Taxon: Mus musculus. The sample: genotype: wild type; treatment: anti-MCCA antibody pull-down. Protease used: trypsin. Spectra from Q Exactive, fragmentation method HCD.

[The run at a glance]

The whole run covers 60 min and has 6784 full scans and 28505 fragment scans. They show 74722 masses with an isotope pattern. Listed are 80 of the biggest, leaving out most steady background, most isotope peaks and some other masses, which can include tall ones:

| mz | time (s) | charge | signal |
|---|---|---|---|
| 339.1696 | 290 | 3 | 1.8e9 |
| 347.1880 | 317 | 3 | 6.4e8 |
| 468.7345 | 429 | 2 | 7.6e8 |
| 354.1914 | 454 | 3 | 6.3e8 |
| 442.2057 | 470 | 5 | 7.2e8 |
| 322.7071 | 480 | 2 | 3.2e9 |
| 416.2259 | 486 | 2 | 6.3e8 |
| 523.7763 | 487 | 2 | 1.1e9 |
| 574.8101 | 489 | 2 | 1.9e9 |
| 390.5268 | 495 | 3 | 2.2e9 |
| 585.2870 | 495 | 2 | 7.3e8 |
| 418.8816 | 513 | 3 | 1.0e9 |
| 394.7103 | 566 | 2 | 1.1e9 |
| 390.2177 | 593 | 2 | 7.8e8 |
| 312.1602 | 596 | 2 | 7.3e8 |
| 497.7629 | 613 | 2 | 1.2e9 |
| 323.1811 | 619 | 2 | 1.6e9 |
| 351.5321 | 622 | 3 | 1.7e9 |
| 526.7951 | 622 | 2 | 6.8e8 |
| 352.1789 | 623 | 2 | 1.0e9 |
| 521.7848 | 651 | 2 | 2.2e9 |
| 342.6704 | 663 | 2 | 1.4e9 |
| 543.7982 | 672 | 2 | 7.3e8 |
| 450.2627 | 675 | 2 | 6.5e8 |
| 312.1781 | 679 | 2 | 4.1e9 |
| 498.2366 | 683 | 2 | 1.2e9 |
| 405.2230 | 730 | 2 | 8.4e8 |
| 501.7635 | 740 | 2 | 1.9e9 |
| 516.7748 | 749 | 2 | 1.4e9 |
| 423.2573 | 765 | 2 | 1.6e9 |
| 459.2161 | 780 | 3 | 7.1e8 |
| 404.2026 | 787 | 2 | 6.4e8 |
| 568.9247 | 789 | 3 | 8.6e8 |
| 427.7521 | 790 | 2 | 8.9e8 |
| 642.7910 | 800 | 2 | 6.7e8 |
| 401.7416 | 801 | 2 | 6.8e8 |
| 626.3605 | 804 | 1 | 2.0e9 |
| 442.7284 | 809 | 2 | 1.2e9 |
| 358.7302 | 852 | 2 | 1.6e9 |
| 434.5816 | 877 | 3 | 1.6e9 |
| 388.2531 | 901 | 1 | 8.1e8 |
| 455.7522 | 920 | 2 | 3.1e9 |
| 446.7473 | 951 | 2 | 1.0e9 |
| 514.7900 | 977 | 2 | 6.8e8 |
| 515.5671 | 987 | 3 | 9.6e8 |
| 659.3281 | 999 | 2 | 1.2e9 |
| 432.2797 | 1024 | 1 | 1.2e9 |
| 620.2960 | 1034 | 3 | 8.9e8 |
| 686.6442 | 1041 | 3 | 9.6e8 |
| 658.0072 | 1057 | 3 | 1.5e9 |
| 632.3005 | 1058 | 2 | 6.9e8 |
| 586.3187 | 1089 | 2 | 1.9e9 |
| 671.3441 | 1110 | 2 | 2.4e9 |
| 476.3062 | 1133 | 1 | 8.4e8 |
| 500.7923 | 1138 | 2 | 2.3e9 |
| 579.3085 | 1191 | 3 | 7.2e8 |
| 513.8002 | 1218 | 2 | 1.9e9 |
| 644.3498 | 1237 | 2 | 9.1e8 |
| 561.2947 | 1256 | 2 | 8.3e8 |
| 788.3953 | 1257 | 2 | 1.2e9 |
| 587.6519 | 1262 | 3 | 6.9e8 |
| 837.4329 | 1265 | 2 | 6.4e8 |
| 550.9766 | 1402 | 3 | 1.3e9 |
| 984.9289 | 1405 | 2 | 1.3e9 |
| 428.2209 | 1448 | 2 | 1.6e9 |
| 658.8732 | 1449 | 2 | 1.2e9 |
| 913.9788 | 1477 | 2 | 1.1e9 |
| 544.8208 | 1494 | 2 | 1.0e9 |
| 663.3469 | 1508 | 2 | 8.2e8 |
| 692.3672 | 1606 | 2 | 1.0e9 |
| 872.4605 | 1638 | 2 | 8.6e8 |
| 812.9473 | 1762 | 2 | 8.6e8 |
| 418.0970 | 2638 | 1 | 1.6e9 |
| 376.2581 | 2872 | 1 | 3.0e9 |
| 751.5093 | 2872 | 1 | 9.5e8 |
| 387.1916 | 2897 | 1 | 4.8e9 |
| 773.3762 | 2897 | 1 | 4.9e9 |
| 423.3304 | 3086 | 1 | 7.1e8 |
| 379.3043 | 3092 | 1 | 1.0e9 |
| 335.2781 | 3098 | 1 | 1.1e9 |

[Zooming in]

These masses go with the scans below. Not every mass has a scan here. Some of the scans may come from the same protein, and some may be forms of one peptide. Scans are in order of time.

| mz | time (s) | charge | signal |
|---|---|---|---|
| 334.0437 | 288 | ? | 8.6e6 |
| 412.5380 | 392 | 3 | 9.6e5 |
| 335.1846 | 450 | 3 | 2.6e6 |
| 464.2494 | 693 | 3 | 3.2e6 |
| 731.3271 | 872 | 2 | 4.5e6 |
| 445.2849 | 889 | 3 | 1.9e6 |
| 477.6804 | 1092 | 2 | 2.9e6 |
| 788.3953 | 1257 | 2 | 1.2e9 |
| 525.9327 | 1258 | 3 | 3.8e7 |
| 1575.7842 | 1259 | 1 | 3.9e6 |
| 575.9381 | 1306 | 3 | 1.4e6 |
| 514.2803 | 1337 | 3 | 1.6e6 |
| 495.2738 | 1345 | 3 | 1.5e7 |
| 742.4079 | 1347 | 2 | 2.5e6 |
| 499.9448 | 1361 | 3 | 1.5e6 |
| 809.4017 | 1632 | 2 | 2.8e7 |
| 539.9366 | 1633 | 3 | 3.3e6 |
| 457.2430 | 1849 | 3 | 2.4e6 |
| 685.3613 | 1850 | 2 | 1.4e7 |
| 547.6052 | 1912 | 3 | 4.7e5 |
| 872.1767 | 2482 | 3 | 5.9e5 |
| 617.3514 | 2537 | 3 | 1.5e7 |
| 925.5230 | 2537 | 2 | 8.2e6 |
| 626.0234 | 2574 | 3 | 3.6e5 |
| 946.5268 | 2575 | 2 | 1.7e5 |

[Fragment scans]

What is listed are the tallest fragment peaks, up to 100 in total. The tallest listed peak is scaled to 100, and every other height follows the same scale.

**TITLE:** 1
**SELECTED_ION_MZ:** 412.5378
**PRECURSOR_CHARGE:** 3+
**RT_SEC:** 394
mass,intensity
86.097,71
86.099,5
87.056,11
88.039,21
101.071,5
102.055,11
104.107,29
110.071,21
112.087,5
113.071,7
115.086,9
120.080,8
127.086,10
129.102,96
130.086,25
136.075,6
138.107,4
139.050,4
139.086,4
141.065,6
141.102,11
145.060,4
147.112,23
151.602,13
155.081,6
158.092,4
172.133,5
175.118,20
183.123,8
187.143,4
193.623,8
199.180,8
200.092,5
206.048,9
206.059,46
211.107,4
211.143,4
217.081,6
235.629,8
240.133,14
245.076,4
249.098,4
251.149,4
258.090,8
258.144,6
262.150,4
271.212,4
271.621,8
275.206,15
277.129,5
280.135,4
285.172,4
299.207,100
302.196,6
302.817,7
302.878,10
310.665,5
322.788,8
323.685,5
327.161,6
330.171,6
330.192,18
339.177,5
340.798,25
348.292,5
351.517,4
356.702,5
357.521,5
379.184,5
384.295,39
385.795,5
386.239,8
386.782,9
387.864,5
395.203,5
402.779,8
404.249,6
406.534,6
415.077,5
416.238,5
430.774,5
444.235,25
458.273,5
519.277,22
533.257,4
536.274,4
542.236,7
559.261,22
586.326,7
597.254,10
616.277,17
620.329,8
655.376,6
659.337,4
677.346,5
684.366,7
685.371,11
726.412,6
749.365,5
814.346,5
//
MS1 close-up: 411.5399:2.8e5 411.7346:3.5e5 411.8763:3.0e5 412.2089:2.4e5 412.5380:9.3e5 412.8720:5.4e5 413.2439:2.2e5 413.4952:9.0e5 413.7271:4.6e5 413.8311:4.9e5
Peak labels:
147.112,y1
275.206,y2
138.107,y2++
404.249,y3
519.277,y4
620.329,y5
310.665,y5++
677.346,y6
339.177,y6++
183.123,b1
330.192,b2
444.235,b3
559.261,b4
280.135,b4++
616.277,b5
129.102,y1-H2O
130.086,y1-NH3
386.239,y3-H2O
193.623,y3-H2O++
659.337,y6-H2O
330.171,y6-H2O++
542.236,b4-NH3
271.621,b4-NH3++
814.346,b7-H2O
302.196,a2
416.238,a3
406.534,p-H2O+++
87.056,immonium N
88.039,immonium D
102.055,immonium E
112.087,immonium R-NH3
120.080,immonium F
Ranking:
1. [Delta:H(2)C(2)]-RFNDGTDEKK, 0.85
From: ATP synthase F(1) complex subunit alpha, mitochondrial (Atp5f1a, Q03265)

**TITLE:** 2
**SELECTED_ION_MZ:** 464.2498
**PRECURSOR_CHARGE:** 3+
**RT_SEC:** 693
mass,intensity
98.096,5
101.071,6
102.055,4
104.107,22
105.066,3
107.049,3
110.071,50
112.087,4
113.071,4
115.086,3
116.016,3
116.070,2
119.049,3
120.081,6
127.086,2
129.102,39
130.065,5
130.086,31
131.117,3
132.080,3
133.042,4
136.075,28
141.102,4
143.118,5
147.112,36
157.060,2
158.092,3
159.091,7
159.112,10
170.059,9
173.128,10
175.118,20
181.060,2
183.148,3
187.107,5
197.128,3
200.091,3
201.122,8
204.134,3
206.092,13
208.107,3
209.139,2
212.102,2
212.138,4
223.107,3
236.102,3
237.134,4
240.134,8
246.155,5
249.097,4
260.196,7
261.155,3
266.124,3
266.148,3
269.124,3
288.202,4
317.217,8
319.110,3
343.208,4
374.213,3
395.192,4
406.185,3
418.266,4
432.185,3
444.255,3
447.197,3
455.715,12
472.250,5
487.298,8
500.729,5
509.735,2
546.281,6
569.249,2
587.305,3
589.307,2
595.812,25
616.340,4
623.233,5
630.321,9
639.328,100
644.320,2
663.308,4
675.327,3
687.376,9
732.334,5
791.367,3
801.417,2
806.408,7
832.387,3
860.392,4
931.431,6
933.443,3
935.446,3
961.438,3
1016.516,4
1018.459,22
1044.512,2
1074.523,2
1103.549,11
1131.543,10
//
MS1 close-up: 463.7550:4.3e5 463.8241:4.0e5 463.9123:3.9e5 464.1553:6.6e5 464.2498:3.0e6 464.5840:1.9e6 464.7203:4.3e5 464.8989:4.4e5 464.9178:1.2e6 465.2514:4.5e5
Peak labels:
147.112,y1
260.196,y2
317.217,y3
159.112,y3++
418.266,y4
806.408,y7
935.446,y8
546.281,y9++
595.812,y10++
639.328,y11++
201.122,b2
1074.523,b9
1131.543,b10
129.102,y1-H2O
130.086,y1-NH3
395.192,y7-NH3++
630.321,y11-H2O++
173.128,a2
1103.549,a10
343.208,SVR internal
472.250,SVRE internal
101.071,immonium Q
102.055,immonium E
112.087,immonium R-NH3
Ranking:
1. ISVREP[Oxidation]M[Oxidation]QTGIK, 0.75
From: ATP synthase F(1) complex subunit alpha, mitochondrial (Atp5f1a, Q03265), if the peptide is right

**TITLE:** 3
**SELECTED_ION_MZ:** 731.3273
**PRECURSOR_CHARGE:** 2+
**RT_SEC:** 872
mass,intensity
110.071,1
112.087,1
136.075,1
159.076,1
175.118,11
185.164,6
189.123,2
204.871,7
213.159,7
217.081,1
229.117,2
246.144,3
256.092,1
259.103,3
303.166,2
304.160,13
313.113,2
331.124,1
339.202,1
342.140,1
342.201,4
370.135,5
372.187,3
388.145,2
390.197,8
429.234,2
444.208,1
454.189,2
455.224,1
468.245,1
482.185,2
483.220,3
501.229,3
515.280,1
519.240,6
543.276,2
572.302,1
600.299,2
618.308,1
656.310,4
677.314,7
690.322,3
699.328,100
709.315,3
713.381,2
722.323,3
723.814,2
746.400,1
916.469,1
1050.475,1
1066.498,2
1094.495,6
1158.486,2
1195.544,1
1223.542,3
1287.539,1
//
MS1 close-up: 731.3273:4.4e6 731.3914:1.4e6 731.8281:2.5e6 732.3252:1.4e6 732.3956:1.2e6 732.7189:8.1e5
Peak labels:
175.118,y1
304.160,y2
746.400,y6
159.076,b2
482.185,b5
1158.486,b11
1287.539,b12
916.469,y8-CH4SO
1094.495,b11-CH4SO
1223.542,b12-CH4SO
454.189,a5
699.328,p-CH4SO++
722.323,p-H2O++
112.087,immonium R-NH3
Ranking:
1. TGTAEM[Oxidation]SSILEER with a sodium ion in place of a proton (+21.982 Da); the site is not settled, 0.35
From: ATP synthase F(1) complex subunit alpha, mitochondrial (Atp5f1a, Q03265), if the peptide is right

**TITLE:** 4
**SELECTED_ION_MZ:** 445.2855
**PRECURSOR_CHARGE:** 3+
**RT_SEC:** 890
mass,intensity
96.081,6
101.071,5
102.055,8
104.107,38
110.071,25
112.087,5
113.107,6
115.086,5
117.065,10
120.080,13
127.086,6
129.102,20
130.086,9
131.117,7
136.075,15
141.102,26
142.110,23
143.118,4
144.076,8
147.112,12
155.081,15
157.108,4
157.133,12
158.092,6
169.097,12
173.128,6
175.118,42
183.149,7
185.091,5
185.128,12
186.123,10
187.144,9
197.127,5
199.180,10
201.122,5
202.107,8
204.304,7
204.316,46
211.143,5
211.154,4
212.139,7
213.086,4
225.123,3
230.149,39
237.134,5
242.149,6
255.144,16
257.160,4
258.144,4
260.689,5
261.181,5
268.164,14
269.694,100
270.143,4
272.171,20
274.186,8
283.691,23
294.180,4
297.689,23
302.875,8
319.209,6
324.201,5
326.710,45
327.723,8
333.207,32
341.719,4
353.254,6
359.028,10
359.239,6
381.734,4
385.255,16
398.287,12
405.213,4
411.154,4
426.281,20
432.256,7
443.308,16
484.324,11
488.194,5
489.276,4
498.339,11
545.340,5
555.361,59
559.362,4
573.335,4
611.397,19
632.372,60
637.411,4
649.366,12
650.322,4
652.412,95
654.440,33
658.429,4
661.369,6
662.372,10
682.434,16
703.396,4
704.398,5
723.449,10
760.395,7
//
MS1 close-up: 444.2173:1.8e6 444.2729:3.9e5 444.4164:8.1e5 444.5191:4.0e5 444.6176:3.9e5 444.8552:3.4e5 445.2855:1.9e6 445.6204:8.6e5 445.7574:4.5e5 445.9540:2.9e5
Peak labels:
175.118,y1
272.171,y2
385.255,y3
498.339,y4
555.361,y5
652.412,y6
326.710,y6++
723.449,y7
426.281,b4
611.397,b5
682.434,b6
341.719,b6++
157.108,y1-H2O
158.092,y1-NH3
255.144,y2-NH3
120.080,b2-NH3++
297.689,b5-NH3++
333.207,b6-NH3++
381.734,b7-NH3++
398.287,a4
654.440,a6
268.164,PGI internal
112.087,immonium R-NH3
Ranking:
1. RVGLK[Carbamidomethyl]APGIIPR, 0.75
From: ATP synthase F(1) complex subunit alpha, mitochondrial (Atp5f1a, Q03265), if the peptide is right

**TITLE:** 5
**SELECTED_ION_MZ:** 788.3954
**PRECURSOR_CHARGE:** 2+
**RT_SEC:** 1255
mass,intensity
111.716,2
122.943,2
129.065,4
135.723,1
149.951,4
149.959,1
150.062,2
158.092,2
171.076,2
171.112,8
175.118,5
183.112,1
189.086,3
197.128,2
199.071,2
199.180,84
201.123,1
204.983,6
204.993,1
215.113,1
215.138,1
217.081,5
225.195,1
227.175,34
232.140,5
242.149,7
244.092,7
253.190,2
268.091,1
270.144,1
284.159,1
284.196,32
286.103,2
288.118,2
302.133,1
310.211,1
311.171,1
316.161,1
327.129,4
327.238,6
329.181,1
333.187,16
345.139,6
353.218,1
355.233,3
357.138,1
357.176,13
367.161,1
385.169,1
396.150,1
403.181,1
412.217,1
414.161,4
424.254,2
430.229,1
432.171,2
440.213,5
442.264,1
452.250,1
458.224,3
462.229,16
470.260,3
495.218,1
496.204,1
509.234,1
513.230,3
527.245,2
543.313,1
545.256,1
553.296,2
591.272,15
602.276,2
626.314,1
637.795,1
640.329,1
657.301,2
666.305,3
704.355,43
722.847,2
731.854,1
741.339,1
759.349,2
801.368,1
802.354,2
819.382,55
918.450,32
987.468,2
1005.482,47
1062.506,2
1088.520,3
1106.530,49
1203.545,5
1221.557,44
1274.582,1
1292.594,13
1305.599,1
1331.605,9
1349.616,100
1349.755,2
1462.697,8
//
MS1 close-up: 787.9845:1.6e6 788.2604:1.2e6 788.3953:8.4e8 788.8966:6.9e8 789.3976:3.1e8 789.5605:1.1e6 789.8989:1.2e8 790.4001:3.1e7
Peak labels:
175.118,y1
232.140,y2
333.187,y3
462.229,y4
591.272,y5
704.355,y6
819.382,y7
918.450,y8
1005.482,y9
1106.530,y10
1221.557,y11
1292.594,y12
1349.616,y13
1462.697,y14
731.854,y14++
227.175,b2
284.196,b3
355.233,b4
470.260,b5
158.092,y1-NH3
215.113,y2-NH3
316.161,y3-NH3
801.368,y7-H2O
802.354,y7-NH3
987.468,y9-H2O
1088.520,y10-H2O
545.256,y10-NH3++
1203.545,y11-H2O
602.276,y11-H2O++
1274.582,y12-H2O
637.795,y12-H2O++
1331.605,y13-H2O
666.305,y13-H2O++
722.847,y14-H2O++
452.250,b5-H2O
553.296,b6-H2O
640.329,b7-H2O
199.180,a2
327.238,a4
442.264,a5
129.065,GA internal
171.076,TS-H2O internal
171.112,LG internal
189.086,TS internal
199.071,DT-H2O internal
217.081,DT internal
242.149,LGA internal
244.092,GAD internal
288.118,ADT internal
302.133,SVD internal
345.139,GADT internal
357.176,LGAD internal
403.181,DTSV internal
Ranking:
1. ILGADTSVDLEETGR, 0.99
From: ATP synthase F(1) complex subunit alpha, mitochondrial (Atp5f1a, Q03265)

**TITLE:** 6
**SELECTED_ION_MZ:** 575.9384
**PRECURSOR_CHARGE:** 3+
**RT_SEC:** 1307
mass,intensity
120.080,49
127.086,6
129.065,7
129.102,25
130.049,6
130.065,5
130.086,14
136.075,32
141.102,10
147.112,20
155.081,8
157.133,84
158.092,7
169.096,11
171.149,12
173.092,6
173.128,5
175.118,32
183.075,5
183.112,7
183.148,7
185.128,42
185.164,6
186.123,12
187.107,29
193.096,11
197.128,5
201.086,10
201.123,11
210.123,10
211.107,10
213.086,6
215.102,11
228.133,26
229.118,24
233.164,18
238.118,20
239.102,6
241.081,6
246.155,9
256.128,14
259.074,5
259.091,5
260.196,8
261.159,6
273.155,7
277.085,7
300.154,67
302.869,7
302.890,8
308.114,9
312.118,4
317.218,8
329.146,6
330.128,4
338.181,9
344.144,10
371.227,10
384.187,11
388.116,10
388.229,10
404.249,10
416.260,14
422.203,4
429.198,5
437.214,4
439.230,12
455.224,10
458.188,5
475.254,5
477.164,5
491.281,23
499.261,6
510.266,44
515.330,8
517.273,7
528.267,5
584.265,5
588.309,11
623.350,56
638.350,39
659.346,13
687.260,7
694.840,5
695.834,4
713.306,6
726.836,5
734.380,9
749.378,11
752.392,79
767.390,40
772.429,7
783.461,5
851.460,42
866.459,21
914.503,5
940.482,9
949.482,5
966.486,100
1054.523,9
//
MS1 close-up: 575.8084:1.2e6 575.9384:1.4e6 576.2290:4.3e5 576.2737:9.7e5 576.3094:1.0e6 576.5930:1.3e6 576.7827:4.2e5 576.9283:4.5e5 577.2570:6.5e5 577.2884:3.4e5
Peak labels:
147.112,y1
260.196,y2
317.218,y3
404.249,y4
491.281,y5
638.350,y6
767.390,y7
866.459,y8
256.128,b2
384.187,b3
455.224,b4
584.265,b5
713.306,b6
129.102,y1-H2O
130.086,y1-NH3
749.378,y7-H2O
726.836,y13-H2O++
238.118,b2-H2O
239.102,b2-NH3
437.214,b4-H2O
129.065,a1
228.133,a2
312.118,AEE-H2O internal
329.146,QAE internal
330.128,AEE internal
458.188,QAEE internal
477.164,AEEM[Oxidation] internal
120.080,immonium F
Ranking:
1. [Acetyl]-NVQAEEM[Oxidation]VEFSSGLK, 0.75
From: ATP synthase F(1) complex subunit alpha, mitochondrial (Atp5f1a, Q03265), if the peptide is right

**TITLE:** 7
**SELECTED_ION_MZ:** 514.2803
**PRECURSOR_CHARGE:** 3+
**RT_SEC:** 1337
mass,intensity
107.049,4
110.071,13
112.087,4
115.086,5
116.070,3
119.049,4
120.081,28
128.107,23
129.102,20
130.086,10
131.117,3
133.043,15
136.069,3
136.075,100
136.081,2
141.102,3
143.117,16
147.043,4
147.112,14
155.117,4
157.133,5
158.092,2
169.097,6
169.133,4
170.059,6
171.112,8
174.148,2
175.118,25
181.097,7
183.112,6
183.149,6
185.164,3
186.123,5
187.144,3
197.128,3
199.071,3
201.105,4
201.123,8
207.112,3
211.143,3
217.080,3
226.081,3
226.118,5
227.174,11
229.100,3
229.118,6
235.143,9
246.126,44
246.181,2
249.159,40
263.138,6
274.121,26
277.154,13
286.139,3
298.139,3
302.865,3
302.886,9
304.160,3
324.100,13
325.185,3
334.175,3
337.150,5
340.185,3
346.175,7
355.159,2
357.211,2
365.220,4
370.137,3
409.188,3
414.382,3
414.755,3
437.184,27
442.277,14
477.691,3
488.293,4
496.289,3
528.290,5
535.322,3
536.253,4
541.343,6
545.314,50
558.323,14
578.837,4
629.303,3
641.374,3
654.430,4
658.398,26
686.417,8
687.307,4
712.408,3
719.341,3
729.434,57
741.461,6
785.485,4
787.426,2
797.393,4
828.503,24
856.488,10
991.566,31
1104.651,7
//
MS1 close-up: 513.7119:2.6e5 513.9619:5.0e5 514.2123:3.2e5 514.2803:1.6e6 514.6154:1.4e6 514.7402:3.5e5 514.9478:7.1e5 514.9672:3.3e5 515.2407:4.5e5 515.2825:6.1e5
Peak labels:
175.118,y1
488.293,y3
545.314,y4
658.398,y5
729.434,y6
365.220,y6++
828.503,y7
414.755,y7++
991.566,y8
496.289,y8++
1104.651,y9
277.154,b2
437.184,b3
158.092,y1-NH3
528.290,y4-NH3
641.374,y5-NH3
712.408,y6-NH3
249.159,a2
409.188,a3
143.117,VA-CO internal
171.112,VA internal
235.143,YV-CO internal
246.126,C[Carbamidomethyl]I-CO internal
263.138,YV internal
274.121,C[Carbamidomethyl]I internal
324.100,YC[Carbamidomethyl] internal
334.175,YVA internal
536.253,C[Carbamidomethyl]IYV internal
112.087,immonium R-NH3
133.043,immonium C(cam)
136.075,immonium Y
Ranking:
1. LYC[Carbamidomethyl]IYVAIGQK[Carbamidomethyl]R, 0.75
From: ATP synthase F(1) complex subunit alpha, mitochondrial (Atp5f1a, Q03265), if the peptide is right

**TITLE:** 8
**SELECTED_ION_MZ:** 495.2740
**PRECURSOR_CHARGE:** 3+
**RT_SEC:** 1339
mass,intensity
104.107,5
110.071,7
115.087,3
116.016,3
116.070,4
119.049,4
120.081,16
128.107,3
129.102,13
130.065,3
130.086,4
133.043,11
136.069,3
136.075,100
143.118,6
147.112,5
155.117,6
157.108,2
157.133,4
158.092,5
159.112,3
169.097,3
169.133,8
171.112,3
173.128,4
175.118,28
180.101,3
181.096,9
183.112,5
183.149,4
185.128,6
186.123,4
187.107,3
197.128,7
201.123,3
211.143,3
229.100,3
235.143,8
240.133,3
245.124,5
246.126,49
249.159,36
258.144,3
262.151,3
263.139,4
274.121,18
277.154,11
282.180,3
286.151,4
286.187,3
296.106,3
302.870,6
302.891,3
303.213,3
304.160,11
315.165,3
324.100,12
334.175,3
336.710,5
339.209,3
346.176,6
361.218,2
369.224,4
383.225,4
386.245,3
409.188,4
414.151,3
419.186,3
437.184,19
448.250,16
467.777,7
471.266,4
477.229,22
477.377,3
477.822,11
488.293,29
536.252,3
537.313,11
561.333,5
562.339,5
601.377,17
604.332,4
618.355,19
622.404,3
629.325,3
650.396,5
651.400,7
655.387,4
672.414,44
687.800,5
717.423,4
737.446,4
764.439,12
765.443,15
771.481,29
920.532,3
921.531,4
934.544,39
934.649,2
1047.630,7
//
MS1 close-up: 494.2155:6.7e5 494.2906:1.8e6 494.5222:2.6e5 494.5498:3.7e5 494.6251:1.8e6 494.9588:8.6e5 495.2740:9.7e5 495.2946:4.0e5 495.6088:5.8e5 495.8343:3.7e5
Peak labels:
175.118,y1
303.213,y2
488.293,y4
601.377,y5
672.414,y6
336.710,y6++
771.481,y7
386.245,y7++
934.544,y8
467.777,y8++
1047.630,y9
604.332,y10++
277.154,b2
437.184,b3
157.108,y1-H2O
158.092,y1-NH3
286.187,y2-NH3
471.266,y4-NH3
655.387,y6-NH3
249.159,a2
409.188,a3
143.118,VA-CO internal
157.133,AI-CO internal
171.112,VA internal
185.128,AI internal
235.143,YV-CO internal
246.126,C[Carbamidomethyl]I-CO internal
263.139,YV internal
274.121,C[Carbamidomethyl]I internal
296.106,YC[Carbamidomethyl]-CO internal
324.100,YC[Carbamidomethyl] internal
334.175,YVA internal
536.252,C[Carbamidomethyl]IYV internal
133.043,immonium C(cam)
136.075,immonium Y
Ranking:
1. LYC[Carbamidomethyl]IYVAIGQKR, 0.99
From: ATP synthase F(1) complex subunit alpha, mitochondrial (Atp5f1a, Q03265)

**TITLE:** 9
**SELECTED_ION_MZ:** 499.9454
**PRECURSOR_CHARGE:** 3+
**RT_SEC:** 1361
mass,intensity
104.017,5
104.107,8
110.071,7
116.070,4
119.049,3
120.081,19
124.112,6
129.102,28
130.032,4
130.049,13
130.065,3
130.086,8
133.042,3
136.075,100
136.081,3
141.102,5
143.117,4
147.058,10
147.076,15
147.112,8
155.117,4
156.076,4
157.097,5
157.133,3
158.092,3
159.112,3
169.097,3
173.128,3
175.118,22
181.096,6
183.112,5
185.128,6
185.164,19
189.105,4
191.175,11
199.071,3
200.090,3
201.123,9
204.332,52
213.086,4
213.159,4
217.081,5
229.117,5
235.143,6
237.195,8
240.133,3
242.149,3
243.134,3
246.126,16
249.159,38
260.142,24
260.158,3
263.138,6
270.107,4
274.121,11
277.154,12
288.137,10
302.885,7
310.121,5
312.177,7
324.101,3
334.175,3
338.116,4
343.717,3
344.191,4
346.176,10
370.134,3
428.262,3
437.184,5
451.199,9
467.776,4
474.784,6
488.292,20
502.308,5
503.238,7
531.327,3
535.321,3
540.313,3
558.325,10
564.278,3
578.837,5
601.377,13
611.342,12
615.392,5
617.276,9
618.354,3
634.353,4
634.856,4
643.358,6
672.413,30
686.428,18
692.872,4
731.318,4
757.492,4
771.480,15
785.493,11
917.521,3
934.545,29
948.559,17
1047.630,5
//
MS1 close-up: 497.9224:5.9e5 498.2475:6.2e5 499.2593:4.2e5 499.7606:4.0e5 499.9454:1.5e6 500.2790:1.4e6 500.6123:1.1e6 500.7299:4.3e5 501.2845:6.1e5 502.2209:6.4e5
Compared with scan 8, this peptide measures about 14.01 Da heavier. The peaks in common include that scan's b2, b3 and y1. Moved by the same mass, divided by the ion's charge: that scan's y4 to 502.308, y5 to 615.392, y6 to 686.428, y6++ to 343.717, y7 to 785.493.
Peak labels:
175.118,y1
502.308,y4
615.392,y5
686.428,y6
343.717,y6++
785.493,y7
948.559,y8
474.784,y8++
531.327,y9++
611.342,y10++
692.872,y11++
277.154,b2
437.184,b3
158.092,y1-NH3
428.262,y3-NH3
249.159,a2
242.149,AIG internal
334.175,YVA internal
133.042,immonium C(cam)
136.075,immonium Y
Ranking:
1. LYC[Carbamidomethyl]IYVAIGQK[Methyl]R, 0.80
From: ATP synthase F(1) complex subunit alpha, mitochondrial (Atp5f1a, Q03265), if the peptide is right

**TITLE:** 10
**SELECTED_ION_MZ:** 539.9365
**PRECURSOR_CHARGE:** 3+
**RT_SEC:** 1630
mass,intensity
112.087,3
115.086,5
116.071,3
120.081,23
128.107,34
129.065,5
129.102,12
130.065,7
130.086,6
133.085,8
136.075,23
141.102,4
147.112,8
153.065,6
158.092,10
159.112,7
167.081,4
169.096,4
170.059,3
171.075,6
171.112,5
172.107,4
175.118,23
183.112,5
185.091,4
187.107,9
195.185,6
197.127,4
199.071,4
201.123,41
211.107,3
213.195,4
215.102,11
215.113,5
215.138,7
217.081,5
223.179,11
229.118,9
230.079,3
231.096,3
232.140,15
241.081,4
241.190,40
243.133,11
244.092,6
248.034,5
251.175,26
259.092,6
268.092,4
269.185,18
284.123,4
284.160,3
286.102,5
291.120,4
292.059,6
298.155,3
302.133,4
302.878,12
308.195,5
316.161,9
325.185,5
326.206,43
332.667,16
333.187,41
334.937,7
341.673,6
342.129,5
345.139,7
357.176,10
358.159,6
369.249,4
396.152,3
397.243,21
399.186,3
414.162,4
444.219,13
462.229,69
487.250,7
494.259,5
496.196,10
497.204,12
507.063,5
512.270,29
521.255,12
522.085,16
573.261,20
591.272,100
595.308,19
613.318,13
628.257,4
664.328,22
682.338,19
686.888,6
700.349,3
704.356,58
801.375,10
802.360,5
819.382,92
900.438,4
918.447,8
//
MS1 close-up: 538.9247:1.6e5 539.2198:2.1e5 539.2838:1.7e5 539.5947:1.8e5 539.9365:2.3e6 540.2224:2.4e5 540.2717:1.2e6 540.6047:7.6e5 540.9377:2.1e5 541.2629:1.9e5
Relative to scan 5, the neutral mass is about 42.01 Da heavier. Recurring here: scan 5's y1, y2, y3, y4, y5, y6, y7 and y8. Moved by the same mass: that scan's b2 to 269.185, b3 to 326.206, b4 to 397.243, b5 to 512.270.
Peak labels:
175.118,y1
232.140,y2
333.187,y3
462.229,y4
591.272,y5
704.356,y6
819.382,y7
918.447,y8
269.185,b2
326.206,b3
397.243,b4
512.270,b5
613.318,b6
700.349,b7
158.092,y1-NH3
215.113,y2-NH3
316.161,y3-NH3
444.219,y4-H2O
573.261,y5-H2O
801.375,y7-H2O
802.360,y7-NH3
900.438,y8-H2O
251.175,b2-H2O
308.195,b3-H2O
494.259,b5-H2O
595.308,b6-H2O
682.338,b7-H2O
128.107,a1
241.190,a2
369.249,a4
129.065,GA internal
159.112,SV-CO internal
169.096,SV-H2O internal
171.112,LG internal
187.107,SV internal
199.071,DT-H2O internal
201.123,DL-CO internal
215.102,VD internal
215.138,LE-CO internal
217.081,DT internal
229.118,DL internal
231.096,ET internal
241.081,EE-H2O internal
243.133,LE internal
244.092,GAD internal
259.092,EE internal
284.123,SVD-H2O internal
302.133,SVD internal
345.139,GADT internal
357.176,LGAD internal
358.159,DLE internal
112.087,immonium R-NH3
Ranking:
1. [Acetyl]-ILGADTSVDLEETGR, 0.90
From: ATP synthase F(1) complex subunit alpha, mitochondrial (Atp5f1a, Q03265)

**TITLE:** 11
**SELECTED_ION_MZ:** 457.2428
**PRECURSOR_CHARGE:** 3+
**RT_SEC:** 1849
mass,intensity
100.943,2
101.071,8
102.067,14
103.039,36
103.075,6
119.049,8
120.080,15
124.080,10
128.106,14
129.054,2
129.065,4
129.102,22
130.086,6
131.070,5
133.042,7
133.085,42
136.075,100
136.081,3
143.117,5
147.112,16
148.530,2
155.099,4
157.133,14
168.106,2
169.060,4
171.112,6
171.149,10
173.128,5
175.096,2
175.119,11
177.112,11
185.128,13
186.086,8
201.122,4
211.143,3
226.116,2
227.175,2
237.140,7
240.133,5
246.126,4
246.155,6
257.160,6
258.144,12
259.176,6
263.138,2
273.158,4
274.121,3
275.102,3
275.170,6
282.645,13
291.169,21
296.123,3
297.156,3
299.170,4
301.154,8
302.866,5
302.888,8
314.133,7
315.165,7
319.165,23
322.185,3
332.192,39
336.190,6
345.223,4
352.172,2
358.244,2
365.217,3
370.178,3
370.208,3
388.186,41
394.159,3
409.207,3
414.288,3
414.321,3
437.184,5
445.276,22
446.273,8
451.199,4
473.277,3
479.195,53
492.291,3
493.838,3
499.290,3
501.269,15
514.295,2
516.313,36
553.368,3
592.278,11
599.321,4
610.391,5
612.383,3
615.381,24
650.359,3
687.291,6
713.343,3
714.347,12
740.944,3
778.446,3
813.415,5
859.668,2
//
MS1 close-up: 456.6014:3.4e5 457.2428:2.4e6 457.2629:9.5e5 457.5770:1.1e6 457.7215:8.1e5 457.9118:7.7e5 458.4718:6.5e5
Peak labels:
147.112,y1
275.170,y2
332.192,y3
445.276,y4
516.313,y5
615.381,y6
778.446,y7
319.165,b2
479.195,b3
592.278,b4
129.102,y1-H2O
130.086,y1-NH3
257.160,y2-H2O
258.144,y2-NH3
315.165,y3-NH3
499.290,y5-NH3
301.154,b2-H2O
128.106,a1
291.169,a2
451.199,a3
143.117,VA-CO internal
157.133,AI-CO internal
171.112,VA internal
185.128,AI internal
186.086,GQ internal
246.126,C[Carbamidomethyl]I-CO internal
263.138,YV internal
274.121,C[Carbamidomethyl]I internal
299.170,IGQ internal
370.208,AIGQ internal
437.184,YC[Carbamidomethyl]I internal
101.071,immonium Q
133.042,immonium C(cam)
136.075,immonium Y
Ranking:
1. [Acetyl]-LYC[Carbamidomethyl]IYVAIGQK, 0.85
From: ATP synthase F(1) complex subunit alpha, mitochondrial (Atp5f1a, Q03265)

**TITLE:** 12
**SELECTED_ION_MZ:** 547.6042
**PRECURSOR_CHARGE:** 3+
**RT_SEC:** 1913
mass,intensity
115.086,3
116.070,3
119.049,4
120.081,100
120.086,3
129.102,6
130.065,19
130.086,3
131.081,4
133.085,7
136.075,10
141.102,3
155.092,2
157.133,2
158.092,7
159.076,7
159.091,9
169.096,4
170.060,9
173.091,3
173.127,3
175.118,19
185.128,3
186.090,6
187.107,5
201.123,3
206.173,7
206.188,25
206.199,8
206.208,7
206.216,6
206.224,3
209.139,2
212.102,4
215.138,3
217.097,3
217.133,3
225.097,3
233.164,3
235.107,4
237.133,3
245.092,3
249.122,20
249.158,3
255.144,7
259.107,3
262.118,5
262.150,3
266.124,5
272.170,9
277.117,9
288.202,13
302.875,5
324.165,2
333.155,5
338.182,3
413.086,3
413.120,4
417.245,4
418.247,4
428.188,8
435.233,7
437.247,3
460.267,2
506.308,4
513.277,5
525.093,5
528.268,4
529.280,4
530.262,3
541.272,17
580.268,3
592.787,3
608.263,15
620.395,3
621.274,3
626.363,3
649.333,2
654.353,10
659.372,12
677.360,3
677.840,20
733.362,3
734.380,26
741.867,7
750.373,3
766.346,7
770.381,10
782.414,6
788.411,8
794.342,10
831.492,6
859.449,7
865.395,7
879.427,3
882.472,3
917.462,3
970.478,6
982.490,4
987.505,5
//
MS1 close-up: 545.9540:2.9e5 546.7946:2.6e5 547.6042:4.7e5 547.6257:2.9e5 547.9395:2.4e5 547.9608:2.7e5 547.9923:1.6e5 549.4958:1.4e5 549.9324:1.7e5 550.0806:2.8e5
Peak labels:
175.118,y1
272.170,y2
435.233,y3
677.360,y5
734.380,y6
592.787,y9++
649.333,y10++
677.840,y11++
741.867,y12++
770.381,y13++
159.076,b2
608.263,b6
794.342,b7
158.092,y1-NH3
255.144,y2-NH3
131.081,a2
580.268,a6
766.346,a7
136.075,immonium Y
159.091,immonium W
Ranking:
1. TGQGLEWIGEIYPR, carrying a sodium ion in place of a proton (+21.982 Da) at an undetermined site, 0.90
From: Immunoglobulin heavy variable 1-81 (Ighv1-81, A0A075B5Y4)

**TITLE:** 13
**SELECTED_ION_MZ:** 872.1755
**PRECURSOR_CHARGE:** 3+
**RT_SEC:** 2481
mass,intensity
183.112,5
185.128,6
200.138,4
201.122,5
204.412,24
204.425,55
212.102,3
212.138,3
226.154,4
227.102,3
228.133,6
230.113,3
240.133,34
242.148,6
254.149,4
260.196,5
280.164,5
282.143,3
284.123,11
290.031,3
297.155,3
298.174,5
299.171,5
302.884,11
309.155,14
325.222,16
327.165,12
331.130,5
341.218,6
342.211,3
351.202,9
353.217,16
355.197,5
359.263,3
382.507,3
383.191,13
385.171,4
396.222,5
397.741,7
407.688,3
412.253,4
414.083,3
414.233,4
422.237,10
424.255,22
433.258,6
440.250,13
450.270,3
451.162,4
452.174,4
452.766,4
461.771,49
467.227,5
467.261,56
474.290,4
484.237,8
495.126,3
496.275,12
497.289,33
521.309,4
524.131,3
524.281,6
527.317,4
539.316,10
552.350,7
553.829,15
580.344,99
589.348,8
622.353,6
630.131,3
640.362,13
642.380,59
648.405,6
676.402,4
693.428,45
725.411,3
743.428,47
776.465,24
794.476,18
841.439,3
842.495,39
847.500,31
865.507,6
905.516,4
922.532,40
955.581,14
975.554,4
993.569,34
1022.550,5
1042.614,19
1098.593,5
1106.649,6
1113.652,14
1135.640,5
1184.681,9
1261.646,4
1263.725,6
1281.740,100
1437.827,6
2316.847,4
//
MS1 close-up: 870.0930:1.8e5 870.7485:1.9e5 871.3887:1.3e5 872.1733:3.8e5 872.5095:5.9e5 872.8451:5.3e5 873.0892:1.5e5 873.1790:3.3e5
Peak labels:
260.196,y2
359.263,y3
474.290,y4
642.380,y6
743.428,y7
842.495,y8
955.581,y9
1042.614,y10
1113.652,y11
1184.681,y12
1281.740,y13
1437.827,y15
183.112,b2
240.133,b3
353.217,b4
467.261,b5
580.344,b6
693.428,b7
794.476,b8
865.507,b9
922.532,b10
993.569,b11
1106.649,b12
527.317,y5-H2O
725.411,y7-H2O
1263.725,y13-H2O
676.402,b7-NH3
776.465,b8-H2O
847.500,b9-H2O
975.554,b11-H2O
212.138,a3
325.222,a4
552.350,a6
185.128,AL internal
200.138,IN-CO internal
201.122,SL internal
212.102,TAG-H2O internal
228.133,IN internal
230.113,TAG internal
242.148,GAL internal
254.149,GVP internal
280.164,VTP-H2O internal
284.123,PAD internal
298.174,VTP internal
327.165,PAAS internal
341.218,INL internal
383.191,PADV internal
385.171,TPAD internal
440.250,PAASL internal
496.275,PADVI internal
539.316,PAASLV internal
Ranking:
1. [Delta:H(2)C(2)]-VGGINLLTAGALAGVPAASLVTPADVIK, 0.90
From: Electrogenic aspartate/glutamate antiporter SLC25A12, mitochondrial (Slc25a12, Q8BH59)

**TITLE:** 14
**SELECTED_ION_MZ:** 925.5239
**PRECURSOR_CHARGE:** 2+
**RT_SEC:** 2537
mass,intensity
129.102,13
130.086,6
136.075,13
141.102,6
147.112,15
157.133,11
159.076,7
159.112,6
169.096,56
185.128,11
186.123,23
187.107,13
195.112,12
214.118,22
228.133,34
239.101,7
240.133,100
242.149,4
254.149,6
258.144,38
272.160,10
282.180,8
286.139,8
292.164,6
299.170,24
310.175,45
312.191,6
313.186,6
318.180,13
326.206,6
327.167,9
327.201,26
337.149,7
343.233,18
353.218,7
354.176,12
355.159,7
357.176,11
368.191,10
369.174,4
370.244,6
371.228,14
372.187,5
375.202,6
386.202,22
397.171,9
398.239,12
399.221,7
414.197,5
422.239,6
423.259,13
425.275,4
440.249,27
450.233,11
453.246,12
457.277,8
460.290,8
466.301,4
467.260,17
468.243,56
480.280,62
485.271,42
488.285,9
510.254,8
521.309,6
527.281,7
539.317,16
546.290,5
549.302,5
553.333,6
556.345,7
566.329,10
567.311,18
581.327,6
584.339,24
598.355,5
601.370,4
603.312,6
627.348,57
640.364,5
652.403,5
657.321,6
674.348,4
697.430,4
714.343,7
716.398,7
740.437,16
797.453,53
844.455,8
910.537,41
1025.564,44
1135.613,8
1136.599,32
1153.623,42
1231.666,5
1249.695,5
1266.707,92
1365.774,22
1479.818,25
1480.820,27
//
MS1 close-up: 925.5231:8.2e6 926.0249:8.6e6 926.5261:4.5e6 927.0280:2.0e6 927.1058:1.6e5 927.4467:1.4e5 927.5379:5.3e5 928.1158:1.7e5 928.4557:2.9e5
Peak labels:
147.112,y1
310.175,y2
423.259,y3
480.280,y4
627.348,y5
740.437,y6
797.453,y7
910.537,y8
1025.564,y9
1153.623,y10
1266.707,y11
1365.774,y12
1479.818,y13
187.107,b2
258.144,b3
371.228,b4
485.271,b5
584.339,b6
129.102,y1-H2O
130.086,y1-NH3
292.164,y2-H2O
1135.613,y10-H2O
1136.599,y10-NH3
169.096,b2-H2O
240.133,b3-H2O
353.218,b4-H2O
467.260,b5-H2O
468.243,b5-NH3
566.329,b6-H2O
567.311,b6-NH3
159.112,a2
343.233,a4
457.277,a5
556.345,a6
157.133,AL-CO internal
159.076,SA internal
185.128,AL internal
186.123,NV-CO internal
214.118,NV internal
228.133,LN internal
242.149,LQ internal
254.149,SAL-H2O internal
272.160,SAL internal
286.139,DLG internal
299.170,ALN internal
318.180,GLF internal
327.201,LNV internal
357.176,LQD internal
375.202,GLFG internal
386.202,SALN internal
398.239,ALNV internal
399.221,DLGL internal
414.197,QDLG internal
136.075,immonium Y
1480.820,y13 isotope
Ranking:
1. VSALNVLQDLGLFGLYK, 0.99
From: Electrogenic aspartate/glutamate antiporter SLC25A12, mitochondrial (Slc25a12, Q8BH59)

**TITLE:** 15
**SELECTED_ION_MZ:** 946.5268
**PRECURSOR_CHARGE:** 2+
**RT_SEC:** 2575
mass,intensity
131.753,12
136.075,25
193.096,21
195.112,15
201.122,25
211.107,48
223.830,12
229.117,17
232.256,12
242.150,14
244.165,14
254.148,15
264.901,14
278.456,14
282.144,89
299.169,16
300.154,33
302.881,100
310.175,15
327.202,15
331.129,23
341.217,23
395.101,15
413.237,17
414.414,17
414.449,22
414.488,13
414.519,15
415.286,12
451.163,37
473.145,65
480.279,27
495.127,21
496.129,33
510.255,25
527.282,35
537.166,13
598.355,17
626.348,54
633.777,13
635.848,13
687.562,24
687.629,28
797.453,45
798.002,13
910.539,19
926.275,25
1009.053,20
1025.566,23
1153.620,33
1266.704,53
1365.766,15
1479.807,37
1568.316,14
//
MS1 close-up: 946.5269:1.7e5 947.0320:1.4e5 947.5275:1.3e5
Against scan 14, the neutral mass is about 42.01 Da heavier. Recurring here: scan 14's y4, y7, y8, y9, y10, y11, y12 and y13. Shifted by that mass: that scan's b2 to 229.117, b3 to 300.154, b4 to 413.237, b5 to 527.282, b6 to 626.348.
Peak labels:
310.175,y2
480.279,y4
797.453,y7
910.539,y8
1025.566,y9
1153.620,y10
1266.704,y11
1365.766,y12
1479.807,y13
229.117,b2
300.154,b3
413.237,b4
527.282,b5
626.348,b6
211.107,b2-H2O
282.144,b3-H2O
510.255,b5-NH3
201.122,a2
598.355,a6
242.150,LQ internal
299.169,ALN internal
327.202,LNV internal
341.217,VLQ internal
136.075,immonium Y
Ranking:
1. [Acetyl]-VSALNVLQDLGLFGLYK, 0.85
From: Electrogenic aspartate/glutamate antiporter SLC25A12, mitochondrial (Slc25a12, Q8BH59)

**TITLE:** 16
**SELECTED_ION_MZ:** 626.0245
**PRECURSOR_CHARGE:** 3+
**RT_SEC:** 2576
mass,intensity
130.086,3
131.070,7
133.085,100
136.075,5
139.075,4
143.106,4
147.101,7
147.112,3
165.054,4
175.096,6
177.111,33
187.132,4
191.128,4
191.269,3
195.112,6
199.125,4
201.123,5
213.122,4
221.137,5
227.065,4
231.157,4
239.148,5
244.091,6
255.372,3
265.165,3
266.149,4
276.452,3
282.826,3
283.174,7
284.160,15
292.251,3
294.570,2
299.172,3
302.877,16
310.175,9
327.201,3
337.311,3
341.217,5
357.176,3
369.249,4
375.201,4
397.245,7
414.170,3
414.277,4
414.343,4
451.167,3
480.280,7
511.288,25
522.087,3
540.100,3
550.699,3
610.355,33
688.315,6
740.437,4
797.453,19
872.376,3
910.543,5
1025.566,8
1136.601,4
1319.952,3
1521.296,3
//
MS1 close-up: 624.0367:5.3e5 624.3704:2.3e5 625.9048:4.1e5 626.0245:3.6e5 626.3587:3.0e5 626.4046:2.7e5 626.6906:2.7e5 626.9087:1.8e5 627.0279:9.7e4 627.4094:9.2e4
Compared with scan 14, this peptide measures about 26.02 Da heavier. The peaks in common include that scan's y1, y2, y4, y6, y7, y8 and y9. Shifted by that mass: that scan's b2 to 213.122, b3 to 284.160, b4 to 397.245, b5 to 511.288, b6 to 610.355.
Peak labels:
147.112,y1
310.175,y2
480.280,y4
740.437,y6
797.453,y7
910.543,y8
1025.566,y9
213.122,b2
284.160,b3
397.245,b4
511.288,b5
610.355,b6
130.086,y1-NH3
1136.601,y10-NH3
195.112,b2-H2O
266.149,b3-H2O
369.249,a4
299.172,ALN internal
327.201,LNV internal
341.217,VLQ internal
357.176,LQD internal
375.201,GLFG internal
136.075,immonium Y
Ranking:
1. [Delta:H(2)C(2)]-VSALNVLQDLGLFGLYK, 0.90
From: Electrogenic aspartate/glutamate antiporter SLC25A12, mitochondrial (Slc25a12, Q8BH59)

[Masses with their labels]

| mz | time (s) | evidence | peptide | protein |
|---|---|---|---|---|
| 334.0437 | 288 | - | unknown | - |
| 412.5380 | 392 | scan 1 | [Delta:H(2)C(2)]-RFNDGTDEKK | Atp5f1a |
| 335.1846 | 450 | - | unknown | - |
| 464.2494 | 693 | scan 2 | ISVREP[Oxidation]M[Oxidation]QTGIK (uncertain) | Atp5f1a, if the peptide is right |
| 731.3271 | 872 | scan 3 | TGTAEM[Oxidation]SSILEER, carrying a sodium ion in place of a proton (+21.982 Da) at an undetermined site (only a guess) | Atp5f1a, if the peptide is right |
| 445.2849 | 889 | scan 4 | RVGLK[Carbamidomethyl]APGIIPR (uncertain) | Atp5f1a, if the peptide is right |
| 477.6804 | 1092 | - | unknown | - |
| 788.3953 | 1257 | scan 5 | ILGADTSVDLEETGR | Atp5f1a |
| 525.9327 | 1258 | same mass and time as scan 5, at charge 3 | ILGADTSVDLEETGR | Atp5f1a |
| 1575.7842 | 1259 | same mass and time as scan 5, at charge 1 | ILGADTSVDLEETGR | Atp5f1a |
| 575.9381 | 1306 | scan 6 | [Acetyl]-NVQAEEM[Oxidation]VEFSSGLK (uncertain) | Atp5f1a, if the peptide is right |
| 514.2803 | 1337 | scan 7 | LYC[Carbamidomethyl]IYVAIGQK[Carbamidomethyl]R (uncertain) | Atp5f1a, if the peptide is right |
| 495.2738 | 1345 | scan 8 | LYC[Carbamidomethyl]IYVAIGQKR | Atp5f1a |
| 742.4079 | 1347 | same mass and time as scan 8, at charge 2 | LYC[Carbamidomethyl]IYVAIGQKR | Atp5f1a |
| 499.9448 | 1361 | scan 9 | LYC[Carbamidomethyl]IYVAIGQK[Methyl]R (uncertain) | Atp5f1a, if the peptide is right |
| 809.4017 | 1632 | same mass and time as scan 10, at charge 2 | [Acetyl]-ILGADTSVDLEETGR | Atp5f1a |
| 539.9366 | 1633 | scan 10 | [Acetyl]-ILGADTSVDLEETGR | Atp5f1a |
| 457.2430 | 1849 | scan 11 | [Acetyl]-LYC[Carbamidomethyl]IYVAIGQK | Atp5f1a |
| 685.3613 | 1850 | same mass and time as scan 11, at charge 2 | [Acetyl]-LYC[Carbamidomethyl]IYVAIGQK | Atp5f1a |
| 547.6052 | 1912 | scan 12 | TGQGLEWIGEIYPR with a sodium ion in place of a proton (+21.982 Da) (unlocalised) | Ighv1-81 |
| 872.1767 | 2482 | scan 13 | [Delta:H(2)C(2)]-VGGINLLTAGALAGVPAASLVTPADVIK | Slc25a12 |
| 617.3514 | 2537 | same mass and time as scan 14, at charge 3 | VSALNVLQDLGLFGLYK | Slc25a12 |
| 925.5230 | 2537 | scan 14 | VSALNVLQDLGLFGLYK | Slc25a12 |
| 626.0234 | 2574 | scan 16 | [Delta:H(2)C(2)]-VSALNVLQDLGLFGLYK | Slc25a12 |
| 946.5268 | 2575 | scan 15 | [Acetyl]-VSALNVLQDLGLFGLYK | Slc25a12 |

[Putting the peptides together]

- Scans 1, 5, 8, 10 and 11: 4 peptides of ATP synthase F(1) complex subunit alpha, mitochondrial (Atp5f1a, Q03265). These scans cover residues 59-73, 231-240 and 242-253 of its 553 residues. Scans 2, 3, 4, 6, 7 and 9 may belong here too.
- Scans 13, 14, 15 and 16: 2 peptides of Electrogenic aspartate/glutamate antiporter SLC25A12, mitochondrial (Slc25a12, Q8BH59). These scans cover residues 466-482 and 516-543 of its 677 residues.